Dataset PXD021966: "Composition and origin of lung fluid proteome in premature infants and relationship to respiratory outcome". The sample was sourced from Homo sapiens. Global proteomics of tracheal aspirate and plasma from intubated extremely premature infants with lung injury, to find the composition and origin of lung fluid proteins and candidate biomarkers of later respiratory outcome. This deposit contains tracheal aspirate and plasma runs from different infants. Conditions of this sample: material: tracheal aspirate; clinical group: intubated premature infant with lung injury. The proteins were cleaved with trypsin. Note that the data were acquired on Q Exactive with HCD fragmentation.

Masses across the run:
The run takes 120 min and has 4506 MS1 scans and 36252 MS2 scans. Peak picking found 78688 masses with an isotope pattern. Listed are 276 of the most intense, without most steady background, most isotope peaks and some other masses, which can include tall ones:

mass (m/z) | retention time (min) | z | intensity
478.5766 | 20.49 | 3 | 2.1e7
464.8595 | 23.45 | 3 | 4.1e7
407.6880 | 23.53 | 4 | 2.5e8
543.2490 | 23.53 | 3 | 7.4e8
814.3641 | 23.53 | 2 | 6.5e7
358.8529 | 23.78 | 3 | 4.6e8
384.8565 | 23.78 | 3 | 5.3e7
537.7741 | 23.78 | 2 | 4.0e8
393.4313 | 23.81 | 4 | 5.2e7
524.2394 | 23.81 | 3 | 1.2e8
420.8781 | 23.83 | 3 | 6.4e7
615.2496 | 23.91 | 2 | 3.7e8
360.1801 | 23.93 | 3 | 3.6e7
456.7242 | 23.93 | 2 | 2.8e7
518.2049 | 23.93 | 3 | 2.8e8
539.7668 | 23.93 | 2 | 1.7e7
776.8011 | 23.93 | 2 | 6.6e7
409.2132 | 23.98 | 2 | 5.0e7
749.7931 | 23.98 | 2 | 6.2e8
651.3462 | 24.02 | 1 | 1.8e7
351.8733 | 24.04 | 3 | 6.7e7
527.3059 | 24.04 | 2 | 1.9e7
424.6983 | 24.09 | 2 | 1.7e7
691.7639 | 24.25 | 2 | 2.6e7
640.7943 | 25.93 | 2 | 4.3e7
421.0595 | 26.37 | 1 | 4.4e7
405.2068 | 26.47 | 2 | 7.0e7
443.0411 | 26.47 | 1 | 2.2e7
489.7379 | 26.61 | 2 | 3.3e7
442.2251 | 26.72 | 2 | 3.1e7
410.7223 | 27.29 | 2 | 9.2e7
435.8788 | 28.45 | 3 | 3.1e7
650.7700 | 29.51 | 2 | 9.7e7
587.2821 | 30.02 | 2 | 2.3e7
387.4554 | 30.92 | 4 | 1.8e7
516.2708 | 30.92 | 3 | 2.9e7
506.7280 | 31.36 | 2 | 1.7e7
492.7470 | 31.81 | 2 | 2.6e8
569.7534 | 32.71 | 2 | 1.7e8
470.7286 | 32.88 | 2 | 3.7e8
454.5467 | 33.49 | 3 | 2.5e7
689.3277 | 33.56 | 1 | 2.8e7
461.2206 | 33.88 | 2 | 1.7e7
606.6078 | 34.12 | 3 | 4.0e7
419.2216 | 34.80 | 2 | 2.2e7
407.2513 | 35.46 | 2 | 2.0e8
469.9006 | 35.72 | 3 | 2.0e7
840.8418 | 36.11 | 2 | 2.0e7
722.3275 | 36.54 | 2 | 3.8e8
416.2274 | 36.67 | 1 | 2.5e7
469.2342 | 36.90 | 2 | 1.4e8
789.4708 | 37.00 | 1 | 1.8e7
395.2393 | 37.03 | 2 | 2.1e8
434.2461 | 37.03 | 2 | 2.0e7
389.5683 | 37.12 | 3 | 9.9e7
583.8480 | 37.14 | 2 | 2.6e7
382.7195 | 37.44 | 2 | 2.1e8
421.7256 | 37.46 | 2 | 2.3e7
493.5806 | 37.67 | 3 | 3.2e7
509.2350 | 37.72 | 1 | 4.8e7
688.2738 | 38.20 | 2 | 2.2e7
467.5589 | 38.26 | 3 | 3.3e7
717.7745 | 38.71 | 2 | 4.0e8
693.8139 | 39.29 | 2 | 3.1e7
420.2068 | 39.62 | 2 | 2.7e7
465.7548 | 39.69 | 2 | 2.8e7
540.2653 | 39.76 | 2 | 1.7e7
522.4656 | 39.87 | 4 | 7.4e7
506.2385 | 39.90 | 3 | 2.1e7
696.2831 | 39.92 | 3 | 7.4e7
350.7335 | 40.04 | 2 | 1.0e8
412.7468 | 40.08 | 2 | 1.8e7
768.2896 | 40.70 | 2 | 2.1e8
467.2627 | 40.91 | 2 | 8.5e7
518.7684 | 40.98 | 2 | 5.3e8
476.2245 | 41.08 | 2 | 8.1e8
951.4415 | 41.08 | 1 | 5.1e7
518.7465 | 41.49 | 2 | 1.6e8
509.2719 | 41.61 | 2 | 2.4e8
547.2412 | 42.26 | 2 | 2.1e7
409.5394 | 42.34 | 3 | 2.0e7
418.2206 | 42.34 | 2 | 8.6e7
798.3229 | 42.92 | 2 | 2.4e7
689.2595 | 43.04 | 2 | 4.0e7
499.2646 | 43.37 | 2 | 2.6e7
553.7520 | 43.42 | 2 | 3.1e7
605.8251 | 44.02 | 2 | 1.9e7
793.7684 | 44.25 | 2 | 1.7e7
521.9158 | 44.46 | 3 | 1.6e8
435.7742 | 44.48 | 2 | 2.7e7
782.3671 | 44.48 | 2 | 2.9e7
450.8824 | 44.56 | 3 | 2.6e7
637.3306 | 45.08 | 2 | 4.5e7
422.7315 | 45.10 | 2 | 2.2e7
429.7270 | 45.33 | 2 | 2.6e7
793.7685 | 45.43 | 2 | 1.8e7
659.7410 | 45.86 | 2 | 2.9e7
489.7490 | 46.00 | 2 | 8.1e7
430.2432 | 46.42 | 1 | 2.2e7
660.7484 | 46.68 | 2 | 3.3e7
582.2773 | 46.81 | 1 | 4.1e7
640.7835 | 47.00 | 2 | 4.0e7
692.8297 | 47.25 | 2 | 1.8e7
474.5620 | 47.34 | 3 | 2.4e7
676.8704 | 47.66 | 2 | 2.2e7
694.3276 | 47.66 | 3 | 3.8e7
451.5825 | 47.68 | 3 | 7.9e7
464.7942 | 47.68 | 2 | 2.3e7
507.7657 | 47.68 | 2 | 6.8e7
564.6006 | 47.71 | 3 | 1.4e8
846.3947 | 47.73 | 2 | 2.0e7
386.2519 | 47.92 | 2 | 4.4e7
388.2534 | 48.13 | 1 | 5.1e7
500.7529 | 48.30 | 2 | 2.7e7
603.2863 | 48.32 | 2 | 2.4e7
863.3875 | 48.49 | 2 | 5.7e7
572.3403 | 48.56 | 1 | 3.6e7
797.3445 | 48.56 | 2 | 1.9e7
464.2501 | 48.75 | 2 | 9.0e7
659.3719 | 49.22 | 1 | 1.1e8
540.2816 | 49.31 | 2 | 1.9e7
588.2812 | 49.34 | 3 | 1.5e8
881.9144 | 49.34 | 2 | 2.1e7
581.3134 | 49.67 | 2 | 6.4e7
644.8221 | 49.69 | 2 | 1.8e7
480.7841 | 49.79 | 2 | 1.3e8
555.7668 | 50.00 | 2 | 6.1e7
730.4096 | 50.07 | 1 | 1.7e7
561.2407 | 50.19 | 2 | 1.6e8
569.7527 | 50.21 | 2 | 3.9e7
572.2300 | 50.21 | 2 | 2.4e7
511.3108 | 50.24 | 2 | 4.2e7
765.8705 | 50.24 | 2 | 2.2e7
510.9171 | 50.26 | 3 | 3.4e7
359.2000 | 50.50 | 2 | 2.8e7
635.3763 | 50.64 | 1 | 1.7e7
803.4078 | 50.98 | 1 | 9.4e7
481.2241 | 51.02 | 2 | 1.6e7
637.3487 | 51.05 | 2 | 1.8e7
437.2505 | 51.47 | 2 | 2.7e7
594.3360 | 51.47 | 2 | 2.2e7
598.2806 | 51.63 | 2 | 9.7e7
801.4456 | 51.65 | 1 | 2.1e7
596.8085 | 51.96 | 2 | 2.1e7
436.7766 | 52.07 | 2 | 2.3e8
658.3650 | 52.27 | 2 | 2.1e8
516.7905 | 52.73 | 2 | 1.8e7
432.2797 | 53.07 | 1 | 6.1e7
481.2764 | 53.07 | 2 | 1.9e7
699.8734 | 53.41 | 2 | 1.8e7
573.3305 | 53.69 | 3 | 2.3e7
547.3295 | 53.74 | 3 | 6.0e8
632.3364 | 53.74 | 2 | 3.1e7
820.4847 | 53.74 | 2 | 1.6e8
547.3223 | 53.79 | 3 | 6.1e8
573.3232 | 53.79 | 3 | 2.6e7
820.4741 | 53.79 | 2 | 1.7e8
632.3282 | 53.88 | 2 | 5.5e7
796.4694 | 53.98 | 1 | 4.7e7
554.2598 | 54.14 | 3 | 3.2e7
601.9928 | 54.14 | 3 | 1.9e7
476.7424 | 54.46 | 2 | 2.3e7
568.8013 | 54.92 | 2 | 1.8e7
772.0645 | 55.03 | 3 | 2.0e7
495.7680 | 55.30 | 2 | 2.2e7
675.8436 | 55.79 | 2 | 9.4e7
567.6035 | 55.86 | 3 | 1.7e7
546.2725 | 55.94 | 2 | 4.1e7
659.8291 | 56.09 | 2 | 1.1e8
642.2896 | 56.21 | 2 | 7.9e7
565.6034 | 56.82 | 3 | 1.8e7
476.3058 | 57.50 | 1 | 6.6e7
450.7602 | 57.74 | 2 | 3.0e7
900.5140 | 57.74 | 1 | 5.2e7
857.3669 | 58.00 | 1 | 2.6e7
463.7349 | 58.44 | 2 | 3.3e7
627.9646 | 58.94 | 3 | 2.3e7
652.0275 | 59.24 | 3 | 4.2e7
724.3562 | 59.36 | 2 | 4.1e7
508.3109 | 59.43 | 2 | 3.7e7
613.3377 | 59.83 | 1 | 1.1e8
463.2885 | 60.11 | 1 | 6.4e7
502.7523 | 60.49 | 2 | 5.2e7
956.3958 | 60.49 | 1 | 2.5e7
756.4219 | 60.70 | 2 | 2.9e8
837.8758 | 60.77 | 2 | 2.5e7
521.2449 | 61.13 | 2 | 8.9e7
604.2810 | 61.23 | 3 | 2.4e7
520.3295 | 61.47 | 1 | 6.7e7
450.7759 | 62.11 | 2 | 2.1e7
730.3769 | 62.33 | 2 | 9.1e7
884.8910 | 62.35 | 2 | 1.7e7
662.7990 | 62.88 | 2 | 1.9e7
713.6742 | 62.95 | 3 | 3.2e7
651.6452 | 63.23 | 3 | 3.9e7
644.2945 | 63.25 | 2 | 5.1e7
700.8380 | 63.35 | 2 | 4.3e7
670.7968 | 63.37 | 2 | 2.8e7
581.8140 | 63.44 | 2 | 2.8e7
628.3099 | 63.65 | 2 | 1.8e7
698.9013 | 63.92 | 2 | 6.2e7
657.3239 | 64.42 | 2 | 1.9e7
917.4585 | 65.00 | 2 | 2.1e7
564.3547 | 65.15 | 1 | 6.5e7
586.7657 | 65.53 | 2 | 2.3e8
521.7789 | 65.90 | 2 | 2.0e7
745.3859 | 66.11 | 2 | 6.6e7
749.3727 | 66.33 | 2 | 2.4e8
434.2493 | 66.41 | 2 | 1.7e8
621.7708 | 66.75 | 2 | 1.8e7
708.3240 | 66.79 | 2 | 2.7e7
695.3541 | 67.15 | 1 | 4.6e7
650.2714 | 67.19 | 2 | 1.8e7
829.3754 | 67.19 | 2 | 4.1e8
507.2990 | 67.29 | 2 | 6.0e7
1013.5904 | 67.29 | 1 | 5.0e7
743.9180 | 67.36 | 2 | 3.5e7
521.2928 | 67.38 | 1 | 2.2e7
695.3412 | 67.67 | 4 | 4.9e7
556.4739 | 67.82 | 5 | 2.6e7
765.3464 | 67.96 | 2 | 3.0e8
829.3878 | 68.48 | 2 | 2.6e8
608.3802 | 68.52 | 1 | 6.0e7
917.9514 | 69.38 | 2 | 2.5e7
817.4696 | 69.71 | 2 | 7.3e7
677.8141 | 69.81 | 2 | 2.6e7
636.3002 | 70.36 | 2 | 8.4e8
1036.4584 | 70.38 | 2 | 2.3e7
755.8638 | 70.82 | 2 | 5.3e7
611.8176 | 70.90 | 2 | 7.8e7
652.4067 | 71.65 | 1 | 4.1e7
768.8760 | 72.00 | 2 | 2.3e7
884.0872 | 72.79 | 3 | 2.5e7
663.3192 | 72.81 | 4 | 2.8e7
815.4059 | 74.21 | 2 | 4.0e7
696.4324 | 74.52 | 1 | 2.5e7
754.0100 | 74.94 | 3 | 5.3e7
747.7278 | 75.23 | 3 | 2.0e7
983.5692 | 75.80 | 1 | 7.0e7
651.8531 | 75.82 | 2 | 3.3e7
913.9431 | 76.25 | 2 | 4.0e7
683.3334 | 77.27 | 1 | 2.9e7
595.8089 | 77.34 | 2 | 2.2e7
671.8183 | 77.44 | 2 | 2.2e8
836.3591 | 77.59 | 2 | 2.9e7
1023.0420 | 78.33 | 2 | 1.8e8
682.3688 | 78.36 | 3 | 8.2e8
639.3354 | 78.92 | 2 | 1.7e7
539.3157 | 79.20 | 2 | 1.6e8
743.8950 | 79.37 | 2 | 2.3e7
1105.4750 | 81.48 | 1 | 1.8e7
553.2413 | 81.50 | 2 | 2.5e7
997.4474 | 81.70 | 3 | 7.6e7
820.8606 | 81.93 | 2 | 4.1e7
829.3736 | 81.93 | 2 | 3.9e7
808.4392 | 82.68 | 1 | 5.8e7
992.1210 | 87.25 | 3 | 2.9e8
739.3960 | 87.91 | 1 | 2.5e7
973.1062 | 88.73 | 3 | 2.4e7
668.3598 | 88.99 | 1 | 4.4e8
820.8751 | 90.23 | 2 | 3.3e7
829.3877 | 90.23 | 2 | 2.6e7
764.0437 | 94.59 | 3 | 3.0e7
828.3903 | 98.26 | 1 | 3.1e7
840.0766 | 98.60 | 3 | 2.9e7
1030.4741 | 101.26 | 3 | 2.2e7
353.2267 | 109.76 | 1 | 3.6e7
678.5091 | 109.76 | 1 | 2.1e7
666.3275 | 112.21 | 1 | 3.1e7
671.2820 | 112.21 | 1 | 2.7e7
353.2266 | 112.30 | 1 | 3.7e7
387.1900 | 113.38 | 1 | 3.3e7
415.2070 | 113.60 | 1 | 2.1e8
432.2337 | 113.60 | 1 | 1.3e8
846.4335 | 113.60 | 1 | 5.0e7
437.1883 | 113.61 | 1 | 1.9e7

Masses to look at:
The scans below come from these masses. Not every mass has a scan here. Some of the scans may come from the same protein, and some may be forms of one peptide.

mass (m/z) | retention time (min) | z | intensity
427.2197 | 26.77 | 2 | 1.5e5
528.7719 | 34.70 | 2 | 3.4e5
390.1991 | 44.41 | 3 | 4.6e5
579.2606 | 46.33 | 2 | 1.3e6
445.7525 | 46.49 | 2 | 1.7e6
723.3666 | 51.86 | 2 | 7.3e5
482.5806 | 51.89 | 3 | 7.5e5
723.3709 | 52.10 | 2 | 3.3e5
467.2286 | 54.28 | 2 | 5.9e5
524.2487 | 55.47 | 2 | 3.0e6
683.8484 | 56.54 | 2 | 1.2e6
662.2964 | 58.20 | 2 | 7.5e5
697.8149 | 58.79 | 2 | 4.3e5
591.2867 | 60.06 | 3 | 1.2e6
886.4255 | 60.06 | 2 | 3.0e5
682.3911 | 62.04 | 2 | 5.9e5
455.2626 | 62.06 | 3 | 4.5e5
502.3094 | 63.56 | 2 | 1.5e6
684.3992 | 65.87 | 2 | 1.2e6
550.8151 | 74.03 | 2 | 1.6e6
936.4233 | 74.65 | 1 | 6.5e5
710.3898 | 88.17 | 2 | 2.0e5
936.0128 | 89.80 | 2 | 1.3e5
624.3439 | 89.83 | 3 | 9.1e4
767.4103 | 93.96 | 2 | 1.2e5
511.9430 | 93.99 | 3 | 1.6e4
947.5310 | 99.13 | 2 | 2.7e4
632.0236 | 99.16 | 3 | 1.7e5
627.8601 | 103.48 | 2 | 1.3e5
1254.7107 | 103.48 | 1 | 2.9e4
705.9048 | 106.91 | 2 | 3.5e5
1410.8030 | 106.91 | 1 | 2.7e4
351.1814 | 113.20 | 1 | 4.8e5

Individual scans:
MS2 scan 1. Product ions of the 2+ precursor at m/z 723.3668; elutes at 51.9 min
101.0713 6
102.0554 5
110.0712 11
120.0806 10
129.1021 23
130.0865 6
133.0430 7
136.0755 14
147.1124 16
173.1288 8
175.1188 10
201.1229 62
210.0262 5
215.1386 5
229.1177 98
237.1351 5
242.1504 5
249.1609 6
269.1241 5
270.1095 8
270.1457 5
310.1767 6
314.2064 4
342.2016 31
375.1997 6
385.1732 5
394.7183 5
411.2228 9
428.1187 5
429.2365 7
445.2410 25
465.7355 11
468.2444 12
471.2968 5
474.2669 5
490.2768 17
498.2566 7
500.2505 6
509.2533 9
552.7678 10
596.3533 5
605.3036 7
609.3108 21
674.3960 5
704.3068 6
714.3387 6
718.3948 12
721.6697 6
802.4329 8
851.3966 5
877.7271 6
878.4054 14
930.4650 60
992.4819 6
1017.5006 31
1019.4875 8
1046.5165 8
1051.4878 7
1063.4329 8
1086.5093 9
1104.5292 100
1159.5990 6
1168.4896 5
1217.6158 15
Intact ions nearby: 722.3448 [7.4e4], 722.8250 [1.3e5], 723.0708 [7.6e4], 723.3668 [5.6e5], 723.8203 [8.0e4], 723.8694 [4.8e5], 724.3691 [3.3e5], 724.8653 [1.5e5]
Peptide call: DLISSPDIHGTYK, very strong
Source protein: Pigment epithelium-derived factor (SERPINF1, P36955)
Peak labels: 1104.5292 is y10; 229.1177 is b2; 201.1229 is a2; 930.4650 is y8; 342.2016 is b3; 1017.5006 is y9; 129.1021 is y1-H2O; 609.3108 is y11++; 147.1124 is y1; 1217.6158 is y11; 136.0755 is Y immonium; 468.2444 is y4; 465.7355 is y8++; 110.0712 is H immonium; 552.7678 is y10++; 411.2228 is y3; 1086.5093 is y10-H2O; 509.2533 is y9++; 605.3036 is y5; 429.2365 is b4; 498.2566 is b5-H2O; 130.0865 is y1-NH3; 310.1767 is y2; 500.2505 is y9-H2O++; 314.2064 is a3

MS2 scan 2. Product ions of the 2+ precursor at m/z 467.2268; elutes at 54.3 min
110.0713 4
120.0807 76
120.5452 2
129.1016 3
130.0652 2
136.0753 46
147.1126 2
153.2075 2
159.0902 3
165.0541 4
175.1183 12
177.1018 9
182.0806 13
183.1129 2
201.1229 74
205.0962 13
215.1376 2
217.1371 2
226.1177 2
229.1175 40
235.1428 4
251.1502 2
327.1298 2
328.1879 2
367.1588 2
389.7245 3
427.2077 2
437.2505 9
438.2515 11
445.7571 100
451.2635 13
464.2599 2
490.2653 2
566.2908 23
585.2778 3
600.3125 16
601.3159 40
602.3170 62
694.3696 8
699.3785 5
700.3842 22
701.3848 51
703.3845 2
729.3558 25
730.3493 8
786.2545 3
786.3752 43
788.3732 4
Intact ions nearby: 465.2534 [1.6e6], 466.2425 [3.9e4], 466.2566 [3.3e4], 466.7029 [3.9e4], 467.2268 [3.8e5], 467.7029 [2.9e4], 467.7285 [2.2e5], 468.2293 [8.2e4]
Peptide call: FGYDLYR, very strong
Source protein: Pigment epithelium-derived factor (SERPINF1, P36955)
Peak labels: 120.0807 is F immonium; 136.0753 is Y immonium; 786.3752 is y6; 729.3558 is y5; 566.2908 is y4; 451.2635 is y3; 205.0962 is b2; 175.1183 is y1; 177.1018 is a2

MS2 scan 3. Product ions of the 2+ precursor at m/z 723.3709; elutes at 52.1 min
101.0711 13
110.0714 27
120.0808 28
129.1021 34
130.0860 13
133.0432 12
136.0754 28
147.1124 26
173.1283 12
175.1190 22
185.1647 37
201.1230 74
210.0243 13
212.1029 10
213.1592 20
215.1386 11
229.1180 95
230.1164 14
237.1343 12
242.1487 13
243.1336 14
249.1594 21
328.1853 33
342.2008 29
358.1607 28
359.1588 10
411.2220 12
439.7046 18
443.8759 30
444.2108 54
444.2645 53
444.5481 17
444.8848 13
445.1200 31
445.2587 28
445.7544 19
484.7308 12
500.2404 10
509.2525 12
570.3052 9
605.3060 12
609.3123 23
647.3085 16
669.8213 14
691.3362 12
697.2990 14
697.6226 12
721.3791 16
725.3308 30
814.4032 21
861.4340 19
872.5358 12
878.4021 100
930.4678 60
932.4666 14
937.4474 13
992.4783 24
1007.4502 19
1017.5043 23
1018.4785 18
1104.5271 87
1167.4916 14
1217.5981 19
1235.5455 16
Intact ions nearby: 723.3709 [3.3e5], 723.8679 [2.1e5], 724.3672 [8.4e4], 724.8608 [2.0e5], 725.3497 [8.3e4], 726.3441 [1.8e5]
Same precursor as scan 1 and at about the same time. Shared peaks include scan 1's y3, y5, y8, y9, y9++, y10, y11 and y11++.
Peptide call: DLISSPDIHGTYK, very strong
Source protein: Pigment epithelium-derived factor (SERPINF1, P36955)
Peak labels: 229.1180 is b2; 1104.5271 is y10; 201.1230 is a2; 930.4678 is y8; 129.1021 is y1-H2O; 342.2008 is b3; 136.0754 is Y immonium; 110.0714 is H immonium; 147.1124 is y1; 609.3123 is y11++; 1017.5043 is y9; 1217.5981 is y11; 130.0860 is y1-NH3; 509.2525 is y9++; 411.2220 is y3; 605.3060 is y5; 500.2404 is y9-H2O++

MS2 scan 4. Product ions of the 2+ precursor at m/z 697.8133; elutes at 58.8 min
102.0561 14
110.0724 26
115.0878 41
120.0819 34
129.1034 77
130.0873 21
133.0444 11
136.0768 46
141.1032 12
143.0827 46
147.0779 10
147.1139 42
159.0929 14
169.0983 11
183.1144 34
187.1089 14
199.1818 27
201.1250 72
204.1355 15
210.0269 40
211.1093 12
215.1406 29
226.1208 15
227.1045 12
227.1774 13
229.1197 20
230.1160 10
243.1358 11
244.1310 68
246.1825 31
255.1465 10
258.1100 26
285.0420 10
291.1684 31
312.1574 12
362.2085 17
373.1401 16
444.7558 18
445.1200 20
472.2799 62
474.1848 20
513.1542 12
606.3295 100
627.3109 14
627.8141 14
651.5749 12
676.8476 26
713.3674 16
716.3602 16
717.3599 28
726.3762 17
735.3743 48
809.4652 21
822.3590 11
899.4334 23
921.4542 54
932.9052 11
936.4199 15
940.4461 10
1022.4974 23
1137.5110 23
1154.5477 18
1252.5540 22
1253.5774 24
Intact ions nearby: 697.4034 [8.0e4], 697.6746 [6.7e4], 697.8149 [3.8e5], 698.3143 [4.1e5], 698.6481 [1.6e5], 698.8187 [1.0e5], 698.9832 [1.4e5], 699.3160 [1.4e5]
Peptide call: AADDTWEPFASGK, very strong
Source protein: Transthyretin (TTR, P02766)
Peak labels: 606.3295 is y6; 129.1034 is y1-H2O; 921.4542 is y8; 735.3743 is y7; 143.0827 is b2; 147.1139 is y1; 115.0878 is a2; 120.0819 is F immonium; 291.1684 is y3; 717.3599 is y7-H2O; 258.1100 is b3; 1022.4974 is y9; 1252.5540 is y11; 130.0873 is y1-NH3; 474.1848 is b5; 362.2085 is y4; 373.1401 is b4; 204.1355 is y2; 102.0561 is E immonium; 159.0929 is W immonium; 187.1089 is y2-NH3; 230.1160 is a3

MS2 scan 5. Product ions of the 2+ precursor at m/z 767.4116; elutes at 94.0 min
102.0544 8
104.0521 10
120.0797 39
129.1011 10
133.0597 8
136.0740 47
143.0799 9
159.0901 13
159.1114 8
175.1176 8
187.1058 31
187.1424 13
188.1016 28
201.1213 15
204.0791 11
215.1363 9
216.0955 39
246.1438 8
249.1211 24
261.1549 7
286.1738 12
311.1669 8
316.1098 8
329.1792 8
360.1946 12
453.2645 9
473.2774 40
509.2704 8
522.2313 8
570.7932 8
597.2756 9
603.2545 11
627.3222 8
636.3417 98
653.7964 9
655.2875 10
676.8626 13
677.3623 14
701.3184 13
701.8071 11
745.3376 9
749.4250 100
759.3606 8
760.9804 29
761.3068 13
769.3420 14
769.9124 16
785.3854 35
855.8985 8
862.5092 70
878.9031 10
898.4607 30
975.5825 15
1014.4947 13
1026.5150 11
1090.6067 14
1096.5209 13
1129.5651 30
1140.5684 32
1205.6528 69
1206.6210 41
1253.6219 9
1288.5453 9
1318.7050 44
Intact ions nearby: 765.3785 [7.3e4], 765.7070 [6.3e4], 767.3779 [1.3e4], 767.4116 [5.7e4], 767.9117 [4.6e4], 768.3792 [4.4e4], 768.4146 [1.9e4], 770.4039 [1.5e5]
Peptide call: NTLDDLLLYINAR, very strong
Source protein: Olfactomedin-4 (OLFM4, Q6UX06)
Peak labels: 749.4250 is y6; 636.3417 is y5; 862.5092 is y7; 1205.6528 is y10; 136.0740 is Y immonium; 1318.7050 is y11; 473.2774 is y4; 216.0955 is b2; 785.3854 is b7; 188.1016 is a2; 975.5825 is y8; 1090.6067 is y9; 187.1424 is int(TL-CO); 360.1946 is y3; 655.2875 is b6-NH3; 215.1363 is int(TL); 175.1176 is y1; 329.1792 is b3; 311.1669 is b3-H2O

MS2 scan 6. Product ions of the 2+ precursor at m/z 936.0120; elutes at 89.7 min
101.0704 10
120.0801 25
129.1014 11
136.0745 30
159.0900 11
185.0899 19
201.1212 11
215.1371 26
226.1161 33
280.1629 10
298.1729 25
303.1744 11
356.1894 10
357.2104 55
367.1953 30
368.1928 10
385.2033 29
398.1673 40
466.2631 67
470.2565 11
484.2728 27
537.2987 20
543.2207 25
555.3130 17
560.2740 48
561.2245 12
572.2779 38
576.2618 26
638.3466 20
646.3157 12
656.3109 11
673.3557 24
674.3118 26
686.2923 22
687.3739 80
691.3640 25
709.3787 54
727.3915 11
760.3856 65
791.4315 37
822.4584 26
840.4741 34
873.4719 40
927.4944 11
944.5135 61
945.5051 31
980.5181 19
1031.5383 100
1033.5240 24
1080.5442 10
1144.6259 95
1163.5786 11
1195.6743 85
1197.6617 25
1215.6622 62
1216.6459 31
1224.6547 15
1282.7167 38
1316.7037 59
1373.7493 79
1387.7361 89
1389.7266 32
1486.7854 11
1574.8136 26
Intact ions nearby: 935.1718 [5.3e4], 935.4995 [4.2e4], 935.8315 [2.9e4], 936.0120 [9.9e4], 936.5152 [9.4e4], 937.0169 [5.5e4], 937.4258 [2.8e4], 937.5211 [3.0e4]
Peptide call: SPLSVATALSALSLGAEQR, very strong
Source protein: Pigment epithelium-derived factor (SERPINF1, P36955)
Peak labels: 1031.5383 is y10; 1144.6259 is y11; 1387.7361 is y14; 466.2631 is b5-H2O; 760.3856 is y7; 1215.6622 is y12; 944.5135 is y9; 1316.7037 is y13; 357.2104 is a4; 709.3787 is b8-H2O; 560.2740 is y5; 873.4719 is y8; 840.4741 is b9; 367.1953 is b4-H2O; 385.2033 is b4; 484.2728 is b5; 822.4584 is b9-H2O; 298.1729 is b3; 1197.6617 is y12-H2O; 673.3557 is y6; 638.3466 is b7-H2O; 537.2987 is b6-H2O; 185.0899 is b2; 555.3130 is b6; 727.3915 is b8; 303.1744 is y2; 927.4944 is precursor-NH3++; 201.1212 is int(LS); 280.1629 is b3-H2O; 101.0704 is Q immonium

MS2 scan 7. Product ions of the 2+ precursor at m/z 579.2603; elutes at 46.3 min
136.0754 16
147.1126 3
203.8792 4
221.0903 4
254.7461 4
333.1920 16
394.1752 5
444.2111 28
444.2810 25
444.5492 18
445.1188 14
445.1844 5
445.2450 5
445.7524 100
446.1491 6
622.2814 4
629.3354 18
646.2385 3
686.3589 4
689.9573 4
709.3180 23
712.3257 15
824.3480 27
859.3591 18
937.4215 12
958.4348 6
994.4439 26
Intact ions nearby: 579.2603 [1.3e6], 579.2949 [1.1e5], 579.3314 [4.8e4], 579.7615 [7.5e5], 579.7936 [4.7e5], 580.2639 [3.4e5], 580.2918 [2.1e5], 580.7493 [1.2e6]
Peptide call: YGLDSDLSC(cam)K, very strong
Source protein: Pigment epithelium-derived factor (SERPINF1, P36955)
Peak labels: 824.3480 is y7; 994.4439 is y9; 709.3180 is y6; 136.0754 is Y immonium; 937.4215 is y8; 394.1752 is y3; 221.0903 is b2; 622.2814 is y5; 147.1126 is y1

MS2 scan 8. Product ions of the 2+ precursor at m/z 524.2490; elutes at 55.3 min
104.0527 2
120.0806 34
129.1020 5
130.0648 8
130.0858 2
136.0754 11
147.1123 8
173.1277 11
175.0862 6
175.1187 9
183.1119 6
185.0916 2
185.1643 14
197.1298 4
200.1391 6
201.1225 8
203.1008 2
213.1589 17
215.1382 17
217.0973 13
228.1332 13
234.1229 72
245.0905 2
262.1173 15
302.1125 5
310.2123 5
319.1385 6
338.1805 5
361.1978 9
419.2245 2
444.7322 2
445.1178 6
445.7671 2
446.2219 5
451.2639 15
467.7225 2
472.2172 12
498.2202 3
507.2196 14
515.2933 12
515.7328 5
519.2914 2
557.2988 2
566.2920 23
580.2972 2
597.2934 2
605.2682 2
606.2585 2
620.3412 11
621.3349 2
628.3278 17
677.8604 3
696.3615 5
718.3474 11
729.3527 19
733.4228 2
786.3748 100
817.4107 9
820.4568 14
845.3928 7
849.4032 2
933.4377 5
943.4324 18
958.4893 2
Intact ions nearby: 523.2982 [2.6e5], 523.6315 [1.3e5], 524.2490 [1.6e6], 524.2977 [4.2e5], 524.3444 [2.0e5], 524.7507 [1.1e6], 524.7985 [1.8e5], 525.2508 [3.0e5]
Against scan 2, the neutral mass is about 114.04 Da heavier. Shared peaks include that scan's y1, y3, y4, y5 and y6. Moved by the same mass: that scan's b2 to 319.1385 (b3 here).
Peptide call: NFGYDLYR, very strong
Source protein: Pigment epithelium-derived factor (SERPINF1, P36955)
Peak labels: 786.3748 is y6; 234.1229 is a2; 120.0806 is F immonium; 566.2920 is y4; 729.3527 is y5; 451.2639 is y3; 262.1173 is b2; 136.0754 is Y immonium; 175.1187 is y1; 319.1385 is b3; 338.1805 is y2; 933.4377 is y7; 515.7328 is precursor-NH3++; 302.1125 is b3-NH3; 245.0905 is b2-NH3

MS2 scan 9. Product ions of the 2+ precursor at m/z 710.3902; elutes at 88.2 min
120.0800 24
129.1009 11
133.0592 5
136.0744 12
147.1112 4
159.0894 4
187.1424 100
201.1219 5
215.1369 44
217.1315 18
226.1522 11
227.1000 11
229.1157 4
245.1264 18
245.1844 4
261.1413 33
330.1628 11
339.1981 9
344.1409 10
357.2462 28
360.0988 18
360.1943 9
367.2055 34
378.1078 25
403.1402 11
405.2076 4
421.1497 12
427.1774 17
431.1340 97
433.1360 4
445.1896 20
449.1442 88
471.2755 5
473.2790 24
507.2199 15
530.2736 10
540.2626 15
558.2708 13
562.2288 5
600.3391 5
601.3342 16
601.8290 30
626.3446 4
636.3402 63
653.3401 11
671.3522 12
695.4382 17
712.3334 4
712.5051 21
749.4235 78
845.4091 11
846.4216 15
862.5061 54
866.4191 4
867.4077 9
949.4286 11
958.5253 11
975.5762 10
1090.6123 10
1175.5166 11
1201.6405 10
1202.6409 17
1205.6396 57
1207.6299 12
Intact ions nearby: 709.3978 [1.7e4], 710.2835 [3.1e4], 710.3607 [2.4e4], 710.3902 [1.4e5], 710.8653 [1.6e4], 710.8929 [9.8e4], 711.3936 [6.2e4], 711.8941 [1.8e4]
Compared with scan 5, this peptide measures about 114.04 Da lighter. The peaks in common include that scan's y3, y4, y5, y6, y7, y9 and y10. Moved by the same mass: that scan's b3 to 215.1369 (b2 here), b7 to 671.3522 (b6 here).
Peptide call: TLDDLLLYINAR, very strong
Source protein: Olfactomedin-4 (OLFM4, Q6UX06)
Peak labels: 187.1424 is a2; 749.4235 is y6; 636.3402 is y5; 1205.6396 is y10; 862.5061 is y7; 215.1369 is b2; 473.2790 is y4; 445.1896 is b4; 427.1774 is b4-H2O; 540.2626 is b5-H2O; 558.2708 is b5; 136.0744 is Y immonium; 671.3522 is b6; 330.1628 is b3; 653.3401 is b6-H2O; 530.2736 is a5; 1090.6123 is y9; 344.1409 is int(LDD); 360.1943 is y3; 201.1219 is int(LD-CO); 229.1157 is int(LD)

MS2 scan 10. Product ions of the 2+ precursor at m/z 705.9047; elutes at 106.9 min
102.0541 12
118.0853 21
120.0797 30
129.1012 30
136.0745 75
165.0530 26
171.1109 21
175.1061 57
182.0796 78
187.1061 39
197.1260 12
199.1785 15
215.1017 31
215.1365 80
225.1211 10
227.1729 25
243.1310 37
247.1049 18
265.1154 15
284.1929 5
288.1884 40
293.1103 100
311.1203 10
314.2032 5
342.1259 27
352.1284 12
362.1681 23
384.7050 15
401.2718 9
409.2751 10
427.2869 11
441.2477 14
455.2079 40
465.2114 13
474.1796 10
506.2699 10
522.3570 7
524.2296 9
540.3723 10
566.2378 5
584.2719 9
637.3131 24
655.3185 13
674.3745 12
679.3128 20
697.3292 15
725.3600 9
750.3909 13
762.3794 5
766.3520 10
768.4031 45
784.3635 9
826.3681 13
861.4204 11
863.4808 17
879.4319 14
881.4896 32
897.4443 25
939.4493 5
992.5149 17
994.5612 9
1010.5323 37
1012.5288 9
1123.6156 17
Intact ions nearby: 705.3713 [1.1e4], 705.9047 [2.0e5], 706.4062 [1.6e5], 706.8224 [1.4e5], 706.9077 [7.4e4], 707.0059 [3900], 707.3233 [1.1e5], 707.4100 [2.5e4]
Peptide call: EIPDEISILLLGV, very strong
Source protein: Pigment epithelium-derived factor (SERPINF1, P36955)
Peak labels: 215.1365 is a2; 175.1061 is y2; 288.1884 is y3; 455.2079 is b4; 243.1310 is b2; 1010.5323 is b9; 342.1259 is int(PDE); 897.4443 is b8; 118.0853 is y1; 679.3128 is b6-H2O; 992.5149 is b9-H2O; 1123.6156 is b10; 697.3292 is b6; 879.4319 is b8-H2O; 655.3185 is int(PDEISI); 102.0541 is a1; 427.2869 is int(ISIL); 225.1211 is b2-H2O; 766.3520 is b7-H2O; 401.2718 is y4; 784.3635 is b7; 314.2032 is int(ISI); 284.1929 is int(LLG); 566.2378 is b5-H2O

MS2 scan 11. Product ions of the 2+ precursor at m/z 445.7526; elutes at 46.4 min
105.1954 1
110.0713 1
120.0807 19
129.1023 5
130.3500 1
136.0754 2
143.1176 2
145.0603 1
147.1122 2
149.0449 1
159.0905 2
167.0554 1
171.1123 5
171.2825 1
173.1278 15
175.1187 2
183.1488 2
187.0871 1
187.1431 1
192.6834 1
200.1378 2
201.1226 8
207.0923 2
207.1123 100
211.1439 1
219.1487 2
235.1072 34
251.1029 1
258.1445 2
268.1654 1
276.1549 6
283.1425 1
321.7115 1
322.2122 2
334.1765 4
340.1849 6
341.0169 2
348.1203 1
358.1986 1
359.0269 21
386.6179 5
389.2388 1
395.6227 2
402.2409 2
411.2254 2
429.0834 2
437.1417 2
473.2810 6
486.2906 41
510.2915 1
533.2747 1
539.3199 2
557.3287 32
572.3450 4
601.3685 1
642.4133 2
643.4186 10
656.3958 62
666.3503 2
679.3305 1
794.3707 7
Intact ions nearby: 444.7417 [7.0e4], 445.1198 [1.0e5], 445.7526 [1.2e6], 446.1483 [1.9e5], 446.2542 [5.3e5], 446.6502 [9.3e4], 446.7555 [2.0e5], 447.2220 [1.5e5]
Peptide call: SFVAPLEK, very strong
Source protein: Pigment epithelium-derived factor (SERPINF1, P36955)
Peak labels: 207.1123 is a2; 656.3958 is y6; 486.2906 is y4; 235.1072 is b2; 557.3287 is y5; 120.0807 is F immonium; 340.1849 is int(PLE); 276.1549 is y2; 129.1023 is y1-H2O; 171.1123 is int(VA); 334.1765 is b3; 183.1488 is int(PL-CO); 147.1122 is y1; 258.1445 is y2-H2O; 539.3199 is y5-H2O; 143.1176 is int(VA-CO); 411.2254 is int(APLE); 211.1439 is int(PL); 268.1654 is int(VAP); 389.2388 is y3

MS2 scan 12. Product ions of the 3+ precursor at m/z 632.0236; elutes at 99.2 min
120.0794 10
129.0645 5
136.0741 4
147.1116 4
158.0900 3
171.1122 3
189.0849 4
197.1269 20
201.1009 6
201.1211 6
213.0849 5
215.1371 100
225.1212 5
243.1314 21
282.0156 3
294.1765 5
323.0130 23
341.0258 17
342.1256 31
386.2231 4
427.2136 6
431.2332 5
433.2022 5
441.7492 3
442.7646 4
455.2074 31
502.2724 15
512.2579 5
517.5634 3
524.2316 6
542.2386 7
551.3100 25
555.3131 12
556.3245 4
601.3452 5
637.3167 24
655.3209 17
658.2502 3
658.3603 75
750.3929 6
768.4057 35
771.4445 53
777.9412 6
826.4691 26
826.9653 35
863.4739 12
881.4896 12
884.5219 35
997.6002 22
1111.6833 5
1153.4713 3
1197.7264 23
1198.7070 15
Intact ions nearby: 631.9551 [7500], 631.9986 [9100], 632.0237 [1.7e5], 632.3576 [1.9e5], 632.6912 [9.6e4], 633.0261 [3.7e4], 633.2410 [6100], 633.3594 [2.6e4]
Relative to scan 10, this peptide measures about 483.25 Da heavier. Recurring here: that scan's b2 and b4. Moved by the same mass: scan 10's y1 to 601.3452 (y5 here), y2 to 658.3603 (y6 here), y3 to 771.4445 (y7 here), y4 to 884.5219 (y8 here).
Peptide call: EIPDEISILLLGVAHFK, very strong
Source protein: Pigment epithelium-derived factor (SERPINF1, P36955)
Peak labels: 215.1371 is a2; 658.3603 is y6; 771.4445 is y7; 826.9653 is y15++ isotope; 884.5219 is y8; 342.1256 is int(PDE); 455.2074 is b4; 826.4691 is y15++; 551.3100 is y15+++; 1197.7264 is y11; 997.6002 is y9; 243.1314 is b2; 655.3209 is int(PDEISI); 502.2724 is y4; 120.0794 is F immonium; 542.2386 is int(PDEIS); 777.9412 is y14++; 201.1211 is int(IS); 427.2136 is a4; 431.2332 is y3; 213.0849 is int(PD); 601.3452 is y5; 225.1212 is b2-H2O; 294.1765 is y2; 442.7646 is y8++; 386.2231 is y7++; 147.1116 is y1; 171.1122 is int(LG)

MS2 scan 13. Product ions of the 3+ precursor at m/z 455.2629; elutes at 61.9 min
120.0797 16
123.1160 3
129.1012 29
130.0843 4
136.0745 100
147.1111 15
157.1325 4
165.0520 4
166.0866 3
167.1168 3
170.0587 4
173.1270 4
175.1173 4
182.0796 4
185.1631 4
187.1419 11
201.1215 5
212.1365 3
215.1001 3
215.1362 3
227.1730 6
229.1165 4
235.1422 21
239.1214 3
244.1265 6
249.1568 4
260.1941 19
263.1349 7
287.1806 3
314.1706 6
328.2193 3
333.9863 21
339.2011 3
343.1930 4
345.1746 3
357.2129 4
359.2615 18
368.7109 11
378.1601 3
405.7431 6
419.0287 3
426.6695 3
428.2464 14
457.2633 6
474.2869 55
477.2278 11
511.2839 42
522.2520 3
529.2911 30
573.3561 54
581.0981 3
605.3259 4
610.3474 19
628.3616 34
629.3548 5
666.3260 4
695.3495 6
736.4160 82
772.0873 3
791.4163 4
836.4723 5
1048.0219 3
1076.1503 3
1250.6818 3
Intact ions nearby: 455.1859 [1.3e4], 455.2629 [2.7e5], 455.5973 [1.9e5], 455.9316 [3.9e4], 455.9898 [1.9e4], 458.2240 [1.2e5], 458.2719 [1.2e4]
Peptide call: KDLATVYVDVLK, very strong
Source protein: Apolipoprotein A-I (APOA1, P02647)
Peak labels: 136.0745 is Y immonium; 736.4160 is y6; 474.2869 is y4; 573.3561 is y5; 511.2839 is b5-H2O; 628.3616 is b6; 529.2911 is b5; 129.1012 is y1-H2O; 235.1422 is int(VY-CO); 260.1941 is y2; 610.3474 is b6-H2O; 359.2615 is y3; 147.1111 is y1; 428.2464 is b4; 477.2278 is int(VYVD); 368.7109 is y6++; 263.1349 is int(VY); 244.1265 is b2; 457.2633 is y4-NH3; 201.1215 is int(TV); 791.4163 is b7; 229.1165 is int(DL); 357.2129 is b3; 173.1270 is int(TV-CO); 130.0843 is y1-NH3; 287.1806 is y5++; 378.1601 is int(YVD); 339.2011 is b3-H2O; 215.1001 is int(VD)

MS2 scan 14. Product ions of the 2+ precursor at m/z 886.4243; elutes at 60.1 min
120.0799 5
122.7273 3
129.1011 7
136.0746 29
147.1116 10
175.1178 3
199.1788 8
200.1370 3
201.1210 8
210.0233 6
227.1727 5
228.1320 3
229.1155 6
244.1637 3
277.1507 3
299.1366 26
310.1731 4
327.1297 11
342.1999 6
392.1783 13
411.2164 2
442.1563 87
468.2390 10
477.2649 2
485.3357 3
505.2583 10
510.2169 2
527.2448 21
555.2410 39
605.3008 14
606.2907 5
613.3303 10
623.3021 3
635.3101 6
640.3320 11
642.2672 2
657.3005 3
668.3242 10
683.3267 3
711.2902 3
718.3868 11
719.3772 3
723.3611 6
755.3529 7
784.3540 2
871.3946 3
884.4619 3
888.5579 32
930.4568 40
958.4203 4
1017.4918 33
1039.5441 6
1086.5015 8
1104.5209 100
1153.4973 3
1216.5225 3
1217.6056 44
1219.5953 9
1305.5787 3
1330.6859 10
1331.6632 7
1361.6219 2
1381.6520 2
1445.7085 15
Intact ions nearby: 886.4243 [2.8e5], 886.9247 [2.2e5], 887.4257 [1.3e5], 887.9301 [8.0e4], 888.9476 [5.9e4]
Against scan 3, the neutral mass is about 326.11 Da heavier. The peaks in common include that scan's y1, y3, y5, y8, y9, y10 and y11.
Peptide call: YYDLISSPDIHGTYK, very strong
Source protein: Pigment epithelium-derived factor (SERPINF1, P36955)
Peak labels: 1104.5209 is y10; 442.1563 is b3; 1217.6056 is y11; 930.4568 is y8; 555.2410 is b4; 1017.4918 is y9; 136.0746 is Y immonium; 299.1366 is a2; 527.2448 is a4; 1445.7085 is y13; 605.3008 is y5; 392.1783 is int(YDL); 327.1297 is b2; 718.3868 is y6; 640.3320 is a5; 468.2390 is y4; 1330.6859 is y12; 668.3242 is b5; 147.1116 is y1; 505.2583 is int(YDLI); 1086.5015 is y10-H2O; 201.1210 is int(IS); 199.1788 is int(LI-CO); 129.1011 is y1-H2O; 755.3529 is b6; 723.3611 is y13++; 229.1155 is int(DL); 342.1999 is int(DLI); 227.1727 is int(LI); 310.1731 is y2; 1361.6219 is b12; 411.2164 is y3

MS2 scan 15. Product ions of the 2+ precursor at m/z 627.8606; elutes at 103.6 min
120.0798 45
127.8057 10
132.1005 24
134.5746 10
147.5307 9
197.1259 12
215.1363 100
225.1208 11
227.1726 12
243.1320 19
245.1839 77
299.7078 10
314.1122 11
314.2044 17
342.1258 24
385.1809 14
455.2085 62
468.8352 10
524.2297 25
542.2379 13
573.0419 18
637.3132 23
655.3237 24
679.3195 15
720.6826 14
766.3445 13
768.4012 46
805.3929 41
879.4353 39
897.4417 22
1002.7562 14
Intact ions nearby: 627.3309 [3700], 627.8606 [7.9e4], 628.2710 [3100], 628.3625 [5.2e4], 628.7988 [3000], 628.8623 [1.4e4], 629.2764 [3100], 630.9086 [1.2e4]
Relative to scan 10, the neutral mass is about 156.09 Da lighter. The peaks in common include scan 10's b2, b4 and b8. Shifted by that mass: scan 10's y3 to 132.1005 (y1 here), y4 to 245.1839 (y2 here).
Peptide call: EIPDEISILLL, very strong
Source protein: Pigment epithelium-derived factor (SERPINF1, P36955)
Peak labels: 215.1363 is a2; 245.1839 is y2; 455.2085 is b4; 879.4353 is b8-H2O; 132.1005 is y1; 342.1258 is int(PDE); 655.3237 is int(PDEISI); 897.4417 is b8; 243.1320 is b2; 314.2044 is int(ISI); 679.3195 is b6-H2O; 542.2379 is int(PDEIS); 766.3445 is b7-H2O; 227.1726 is y2-H2O; 225.1208 is b2-H2O

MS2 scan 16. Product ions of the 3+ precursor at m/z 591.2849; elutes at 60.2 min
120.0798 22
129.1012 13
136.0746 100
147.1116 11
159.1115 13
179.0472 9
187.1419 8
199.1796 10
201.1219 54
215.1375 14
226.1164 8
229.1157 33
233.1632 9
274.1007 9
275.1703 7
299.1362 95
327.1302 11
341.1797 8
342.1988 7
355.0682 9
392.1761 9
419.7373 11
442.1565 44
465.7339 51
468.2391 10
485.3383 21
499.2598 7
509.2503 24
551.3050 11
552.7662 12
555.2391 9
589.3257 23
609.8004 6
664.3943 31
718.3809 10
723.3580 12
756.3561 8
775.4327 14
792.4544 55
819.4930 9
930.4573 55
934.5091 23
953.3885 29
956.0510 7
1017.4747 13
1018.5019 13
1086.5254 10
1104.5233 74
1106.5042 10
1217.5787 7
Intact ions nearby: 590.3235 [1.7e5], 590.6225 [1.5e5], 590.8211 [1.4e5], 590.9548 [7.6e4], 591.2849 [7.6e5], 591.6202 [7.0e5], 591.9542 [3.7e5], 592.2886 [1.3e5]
Same neutral mass as scan 14, in a different charge state and at about the same time. Recurring here: scan 14's b3, b4, y1, y4, y6, y8, y10 and y13++.
Peptide call: YYDLISSPDIHGTYK, very strong
Source protein: Pigment epithelium-derived factor (SERPINF1, P36955)
Peak labels: 136.0746 is Y immonium; 299.1362 is a2; 1104.5233 is y10; 930.4573 is y8; 201.1219 is int(IS); 465.7339 is y8++; 442.1565 is b3; 229.1157 is int(DL); 509.2503 is y9++; 129.1012 is y1-H2O; 723.3580 is y13++; 552.7662 is y10++; 147.1116 is y1; 327.1302 is b2; 718.3809 is y6; 468.2391 is y4; 555.2391 is b4; 392.1761 is int(YDL); 342.1988 is int(DLI)

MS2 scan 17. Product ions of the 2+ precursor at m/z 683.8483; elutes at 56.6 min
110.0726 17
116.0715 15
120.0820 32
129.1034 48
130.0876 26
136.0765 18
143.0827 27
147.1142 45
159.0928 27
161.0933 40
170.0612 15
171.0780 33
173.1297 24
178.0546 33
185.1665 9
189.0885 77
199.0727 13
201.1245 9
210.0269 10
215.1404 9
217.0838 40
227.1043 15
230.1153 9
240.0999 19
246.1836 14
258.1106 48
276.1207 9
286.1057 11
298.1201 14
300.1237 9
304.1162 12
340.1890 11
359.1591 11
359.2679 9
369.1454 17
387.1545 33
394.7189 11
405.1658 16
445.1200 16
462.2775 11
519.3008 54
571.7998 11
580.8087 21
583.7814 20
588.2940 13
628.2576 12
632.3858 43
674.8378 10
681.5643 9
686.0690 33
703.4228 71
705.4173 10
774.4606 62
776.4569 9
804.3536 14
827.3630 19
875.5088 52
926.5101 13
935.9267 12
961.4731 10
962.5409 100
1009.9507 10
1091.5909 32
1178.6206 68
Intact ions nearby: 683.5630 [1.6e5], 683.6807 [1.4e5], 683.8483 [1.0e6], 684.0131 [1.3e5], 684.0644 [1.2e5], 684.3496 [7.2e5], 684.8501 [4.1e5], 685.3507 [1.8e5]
Peptide call: STSESTAALGCLVK, very strong
Source protein: Immunoglobulin heavy constant gamma 4 (IGHG4, P01861) (or a close relative)
Peak labels: 962.5409 is y10; 189.0885 is b2; 703.4228 is y7; 1178.6206 is y12; 774.4606 is y8; 519.3008 is y5; 875.5088 is y9; 129.1034 is y1-H2O; 258.1106 is b3-H2O; 147.1142 is y1; 632.3858 is y6; 217.0838 is int(SE); 161.0933 is a2; 171.0780 is b2-H2O; 387.1545 is b4-H2O; 1091.5909 is y11; 143.0827 is int(AA); 130.0876 is y1-NH3; 580.8087 is y12-H2O++; 405.1658 is b4; 246.1836 is y2; 199.0727 is int(SE-H2O); 304.1162 is int(SES); 286.1057 is int(SES-H2O); 462.2775 is y4; 276.1207 is b3; 359.2679 is y3

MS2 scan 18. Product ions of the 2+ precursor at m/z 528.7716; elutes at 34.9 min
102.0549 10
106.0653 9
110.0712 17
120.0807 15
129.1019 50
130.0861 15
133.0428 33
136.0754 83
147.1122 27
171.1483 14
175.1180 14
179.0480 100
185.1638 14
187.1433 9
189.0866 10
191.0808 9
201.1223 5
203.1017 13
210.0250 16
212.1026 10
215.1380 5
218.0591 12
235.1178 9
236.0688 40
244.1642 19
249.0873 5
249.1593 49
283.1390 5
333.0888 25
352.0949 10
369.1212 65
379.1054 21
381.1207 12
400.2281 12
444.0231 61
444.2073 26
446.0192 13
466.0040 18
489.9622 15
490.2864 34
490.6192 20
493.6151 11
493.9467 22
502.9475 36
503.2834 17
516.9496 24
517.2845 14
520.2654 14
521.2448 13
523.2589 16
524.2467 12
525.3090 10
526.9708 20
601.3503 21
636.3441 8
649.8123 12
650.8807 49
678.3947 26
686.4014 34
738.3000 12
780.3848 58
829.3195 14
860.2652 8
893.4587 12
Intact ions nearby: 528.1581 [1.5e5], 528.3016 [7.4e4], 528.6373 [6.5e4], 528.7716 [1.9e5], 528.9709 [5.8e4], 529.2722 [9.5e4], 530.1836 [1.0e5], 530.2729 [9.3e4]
Peptide call: YLDDFQKK, weak
Source protein: Apolipoprotein A-I (APOA1, P02647), if the peptide is right
Peak labels: 136.0754 is Y immonium; 780.3848 is y6; 129.1019 is y1-H2O; 249.1593 is a2; 147.1122 is y1; 120.0807 is F immonium; 130.0861 is y1-NH3; 520.2654 is precursor-NH3++; 893.4587 is y7

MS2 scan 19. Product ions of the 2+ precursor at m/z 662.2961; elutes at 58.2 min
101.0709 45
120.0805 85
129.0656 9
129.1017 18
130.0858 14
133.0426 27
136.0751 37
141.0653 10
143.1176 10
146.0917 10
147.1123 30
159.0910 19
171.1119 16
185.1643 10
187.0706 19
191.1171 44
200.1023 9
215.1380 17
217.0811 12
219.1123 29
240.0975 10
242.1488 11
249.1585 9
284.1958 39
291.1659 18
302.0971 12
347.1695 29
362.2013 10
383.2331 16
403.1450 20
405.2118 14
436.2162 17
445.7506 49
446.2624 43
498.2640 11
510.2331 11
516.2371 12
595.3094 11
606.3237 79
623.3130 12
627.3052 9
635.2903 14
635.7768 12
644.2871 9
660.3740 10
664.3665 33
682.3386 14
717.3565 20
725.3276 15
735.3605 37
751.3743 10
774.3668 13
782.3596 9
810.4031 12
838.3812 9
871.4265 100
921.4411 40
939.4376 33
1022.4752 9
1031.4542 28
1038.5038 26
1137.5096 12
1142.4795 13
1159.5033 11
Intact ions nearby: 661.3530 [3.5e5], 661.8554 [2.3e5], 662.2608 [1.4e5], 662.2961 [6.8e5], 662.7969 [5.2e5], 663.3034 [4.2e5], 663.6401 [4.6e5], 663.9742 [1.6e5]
Against scan 4, this peptide measures about 71.03 Da lighter. Recurring here: that scan's y1, y3, y4, y6, y7 and y8. Moved by the same mass: that scan's b3 to 187.0706 (b2 here), b4 to 302.0971 (b3 here), b5 to 403.1450 (b4 here).
Peptide call: ADDTWEPFASGK, very strong
Source protein: Transthyretin (TTR, P02766)
Peak labels: 120.0805 is F immonium; 606.3237 is y6; 921.4411 is y8; 735.3605 is y7; 147.1123 is y1; 403.1450 is b4; 717.3565 is y7-H2O; 187.0706 is b2; 159.0910 is W immonium; 129.1017 is y1-H2O; 291.1659 is y3; 130.0858 is y1-NH3; 302.0971 is b3; 1137.5096 is y10; 362.2013 is y4

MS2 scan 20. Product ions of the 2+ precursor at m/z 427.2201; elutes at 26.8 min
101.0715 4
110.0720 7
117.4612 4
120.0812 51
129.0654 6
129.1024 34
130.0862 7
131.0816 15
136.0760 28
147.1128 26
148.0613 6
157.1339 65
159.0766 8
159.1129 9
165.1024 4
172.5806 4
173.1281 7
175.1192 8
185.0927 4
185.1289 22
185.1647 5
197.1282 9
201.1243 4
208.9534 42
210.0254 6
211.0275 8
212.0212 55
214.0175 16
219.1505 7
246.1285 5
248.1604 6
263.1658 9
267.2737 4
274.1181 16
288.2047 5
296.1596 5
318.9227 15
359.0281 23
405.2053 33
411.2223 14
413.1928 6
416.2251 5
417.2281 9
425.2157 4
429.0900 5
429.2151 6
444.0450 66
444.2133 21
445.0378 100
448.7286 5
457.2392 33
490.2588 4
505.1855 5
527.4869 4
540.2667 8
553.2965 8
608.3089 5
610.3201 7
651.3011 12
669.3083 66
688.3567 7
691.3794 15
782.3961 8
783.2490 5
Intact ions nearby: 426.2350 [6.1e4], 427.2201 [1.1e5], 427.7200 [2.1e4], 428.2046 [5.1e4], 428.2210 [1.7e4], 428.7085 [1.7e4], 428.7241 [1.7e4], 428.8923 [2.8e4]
Peptide call: ALEEYTK, very strong
Source protein: Apolipoprotein A-I (APOA1, P02647)
Peak labels: 669.3083 is y5; 157.1339 is a2; 129.1024 is y1-H2O; 136.0760 is Y immonium; 147.1128 is y1; 185.1289 is b2; 411.2223 is y3; 651.3011 is y5-H2O; 540.2667 is y4; 782.3961 is y6; 130.0862 is y1-NH3; 248.1604 is y2; 296.1596 is b3-H2O

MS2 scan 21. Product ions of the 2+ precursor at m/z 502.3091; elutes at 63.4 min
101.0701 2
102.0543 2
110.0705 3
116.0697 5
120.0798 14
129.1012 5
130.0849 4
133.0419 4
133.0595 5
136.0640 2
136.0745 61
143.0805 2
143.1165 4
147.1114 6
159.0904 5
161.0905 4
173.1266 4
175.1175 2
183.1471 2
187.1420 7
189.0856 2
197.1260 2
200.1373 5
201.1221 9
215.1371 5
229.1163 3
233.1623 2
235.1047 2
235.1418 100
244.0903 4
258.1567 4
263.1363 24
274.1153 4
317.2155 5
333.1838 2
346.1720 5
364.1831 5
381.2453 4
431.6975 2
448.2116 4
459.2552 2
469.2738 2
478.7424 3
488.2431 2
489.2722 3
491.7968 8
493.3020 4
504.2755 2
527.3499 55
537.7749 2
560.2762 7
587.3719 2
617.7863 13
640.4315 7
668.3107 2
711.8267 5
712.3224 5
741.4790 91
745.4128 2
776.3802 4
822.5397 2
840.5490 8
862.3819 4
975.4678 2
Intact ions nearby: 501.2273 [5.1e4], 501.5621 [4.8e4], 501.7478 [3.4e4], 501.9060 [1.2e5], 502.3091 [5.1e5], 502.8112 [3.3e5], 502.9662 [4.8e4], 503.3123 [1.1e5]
Peptide call: YVTIPLGIK, very strong
Source protein: BPI fold-containing family A member 1 (BPIFA1, Q9NP55)
Peak labels: 235.1418 is a2; 741.4790 is y7; 136.0745 is Y immonium; 527.3499 is y5; 263.1363 is b2; 201.1221 is int(VT); 840.5490 is y8; 640.4315 is y6; 187.1420 is int(TI-CO); 147.1114 is y1; 317.2155 is y3; 129.1012 is y1-H2O; 364.1831 is b3; 346.1720 is b3-H2O; 215.1371 is int(TI); 493.3020 is precursor-H2O++; 381.2453 is int(IPLG); 130.0849 is y1-NH3; 173.1266 is int(VT-CO); 822.5397 is y8-H2O; 459.2552 is b4-H2O; 197.1260 is int(TI-H2O)

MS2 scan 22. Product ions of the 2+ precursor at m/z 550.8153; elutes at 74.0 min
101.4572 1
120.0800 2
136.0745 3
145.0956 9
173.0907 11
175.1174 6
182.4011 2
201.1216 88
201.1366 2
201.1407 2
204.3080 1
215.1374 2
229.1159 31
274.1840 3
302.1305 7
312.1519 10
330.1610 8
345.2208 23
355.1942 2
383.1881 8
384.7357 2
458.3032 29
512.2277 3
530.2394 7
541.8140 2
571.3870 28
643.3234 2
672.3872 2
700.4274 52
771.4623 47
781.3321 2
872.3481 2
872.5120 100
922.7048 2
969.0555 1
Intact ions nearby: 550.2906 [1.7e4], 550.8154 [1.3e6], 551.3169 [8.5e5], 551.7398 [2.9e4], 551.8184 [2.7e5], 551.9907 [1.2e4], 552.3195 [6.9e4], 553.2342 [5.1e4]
Peptide call: DITAEILAVR, very strong
Source protein: BPI fold-containing family A member 1 (BPIFA1, Q9NP55)
Peak labels: 872.5120 is y8; 201.1216 is a2; 700.4274 is y6; 771.4623 is y7; 229.1159 is b2; 458.3032 is y4; 571.3870 is y5; 345.2208 is y3; 173.0907 is int(TA); 312.1519 is b3-H2O; 145.0956 is int(TA-CO); 383.1881 is b4-H2O; 330.1610 is b3; 302.1305 is int(TAE); 530.2394 is b5; 175.1174 is y1; 512.2277 is b5-H2O; 274.1840 is y2; 643.3234 is b6; 215.1374 is int(IT)

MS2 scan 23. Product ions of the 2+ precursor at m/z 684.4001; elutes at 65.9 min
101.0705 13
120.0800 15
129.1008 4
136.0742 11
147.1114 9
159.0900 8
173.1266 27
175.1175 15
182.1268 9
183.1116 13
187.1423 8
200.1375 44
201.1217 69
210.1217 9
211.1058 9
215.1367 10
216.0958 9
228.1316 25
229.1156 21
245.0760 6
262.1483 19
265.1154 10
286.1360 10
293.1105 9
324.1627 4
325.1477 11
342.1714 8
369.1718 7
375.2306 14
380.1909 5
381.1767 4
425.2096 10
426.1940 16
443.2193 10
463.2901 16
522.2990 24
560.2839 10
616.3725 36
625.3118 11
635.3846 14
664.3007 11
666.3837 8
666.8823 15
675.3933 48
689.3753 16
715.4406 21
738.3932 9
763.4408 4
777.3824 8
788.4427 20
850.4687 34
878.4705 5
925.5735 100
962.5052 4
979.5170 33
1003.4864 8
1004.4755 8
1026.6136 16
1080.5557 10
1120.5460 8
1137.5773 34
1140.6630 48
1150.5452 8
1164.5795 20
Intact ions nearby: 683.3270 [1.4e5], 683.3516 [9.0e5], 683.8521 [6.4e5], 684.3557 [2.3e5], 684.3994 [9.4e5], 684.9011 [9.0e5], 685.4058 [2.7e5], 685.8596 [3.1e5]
Peptide call: QVNTPLVGASLLR, very strong
Source protein: BPI fold-containing family A member 1 (BPIFA1, Q9NP55)
Peak labels: 925.5735 is y9; 201.1217 is int(SL); 1140.6630 is y11; 675.3933 is precursor-H2O++; 200.1375 is a2; 616.3725 is y6; 173.1266 is int(SL-CO); 228.1316 is b2; 715.4406 is y7; 426.1940 is b4-NH3; 1026.6136 is y10; 463.2901 is y9++; 175.1175 is y1; 101.0705 is a1; 183.1116 is int(SL-H2O); 325.1477 is b3-NH3; 443.2193 is b4; 425.2096 is b4-H2O; 216.0958 is int(NT); 210.1217 is b2-H2O; 211.1058 is b2-NH3; 342.1714 is b3; 324.1627 is b3-H2O

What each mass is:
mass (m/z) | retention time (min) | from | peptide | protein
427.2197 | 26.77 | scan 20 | ALEEYTK | APOA1
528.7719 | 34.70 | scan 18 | YLDDFQKK (uncertain) | APOA1, if the peptide is right
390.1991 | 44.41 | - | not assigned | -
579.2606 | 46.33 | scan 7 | YGLDSDLSC(cam)K | SERPINF1
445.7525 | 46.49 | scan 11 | SFVAPLEK | SERPINF1
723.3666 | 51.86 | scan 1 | DLISSPDIHGTYK | SERPINF1
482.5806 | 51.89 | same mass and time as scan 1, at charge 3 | DLISSPDIHGTYK | SERPINF1
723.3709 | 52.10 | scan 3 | DLISSPDIHGTYK | SERPINF1
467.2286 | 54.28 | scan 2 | FGYDLYR | SERPINF1
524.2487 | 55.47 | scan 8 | NFGYDLYR | SERPINF1
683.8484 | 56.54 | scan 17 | STSESTAALGCLVK | IGHG4 (or a close relative)
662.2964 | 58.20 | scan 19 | ADDTWEPFASGK | TTR
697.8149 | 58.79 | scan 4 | AADDTWEPFASGK | TTR
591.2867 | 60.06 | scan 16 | YYDLISSPDIHGTYK | SERPINF1
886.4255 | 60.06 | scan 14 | YYDLISSPDIHGTYK | SERPINF1
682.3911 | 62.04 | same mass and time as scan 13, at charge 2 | KDLATVYVDVLK | APOA1
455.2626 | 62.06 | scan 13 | KDLATVYVDVLK | APOA1
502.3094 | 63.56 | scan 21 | YVTIPLGIK | BPIFA1
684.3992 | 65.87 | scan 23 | QVNTPLVGASLLR | BPIFA1
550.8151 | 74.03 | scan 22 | DITAEILAVR | BPIFA1
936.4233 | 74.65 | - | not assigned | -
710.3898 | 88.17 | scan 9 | TLDDLLLYINAR | OLFM4
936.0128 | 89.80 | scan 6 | SPLSVATALSALSLGAEQR | SERPINF1
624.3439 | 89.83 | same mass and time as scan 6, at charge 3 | SPLSVATALSALSLGAEQR | SERPINF1
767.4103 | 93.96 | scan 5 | NTLDDLLLYINAR | OLFM4
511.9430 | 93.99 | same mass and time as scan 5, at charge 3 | NTLDDLLLYINAR | OLFM4
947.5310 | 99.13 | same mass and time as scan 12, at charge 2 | EIPDEISILLLGVAHFK | SERPINF1
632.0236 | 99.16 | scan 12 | EIPDEISILLLGVAHFK | SERPINF1
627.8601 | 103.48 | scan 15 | EIPDEISILLL | SERPINF1
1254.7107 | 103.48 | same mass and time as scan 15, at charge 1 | EIPDEISILLL | SERPINF1
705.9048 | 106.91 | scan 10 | EIPDEISILLLGV | SERPINF1
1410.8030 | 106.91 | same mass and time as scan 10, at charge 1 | EIPDEISILLLGV | SERPINF1
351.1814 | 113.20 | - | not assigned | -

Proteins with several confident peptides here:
- Scans 1, 2, 3, 6, 7, 8, 10, 11, 12, 14, 15 and 16: 10 peptides of Pigment epithelium-derived factor (SERPINF1, P36955). These scans cover residues 60-67, 81-99, 109-123, 153-160, 198-214 and 253-262 of its 418 residues.
- Scans 4 and 19: 2 peptides of Transthyretin (TTR, P02766). These scans cover residues 56-68 of its 147 residues.
- Scans 5 and 9: 2 peptides of Olfactomedin-4 (OLFM4, Q6UX06). These scans cover residues 307-319 of its 510 residues.
- Scans 13 and 20: 2 peptides of Apolipoprotein A-I (APOA1, P02647). These scans cover residues 36-47 and 256-262 of its 267 residues. Scan 18 may belong here too.
- Scans 21, 22 and 23: 3 peptides of BPI fold-containing family A member 1 (BPIFA1, Q9NP55). These scans cover residues 130-138, 140-152 and 158-167 of its 256 residues.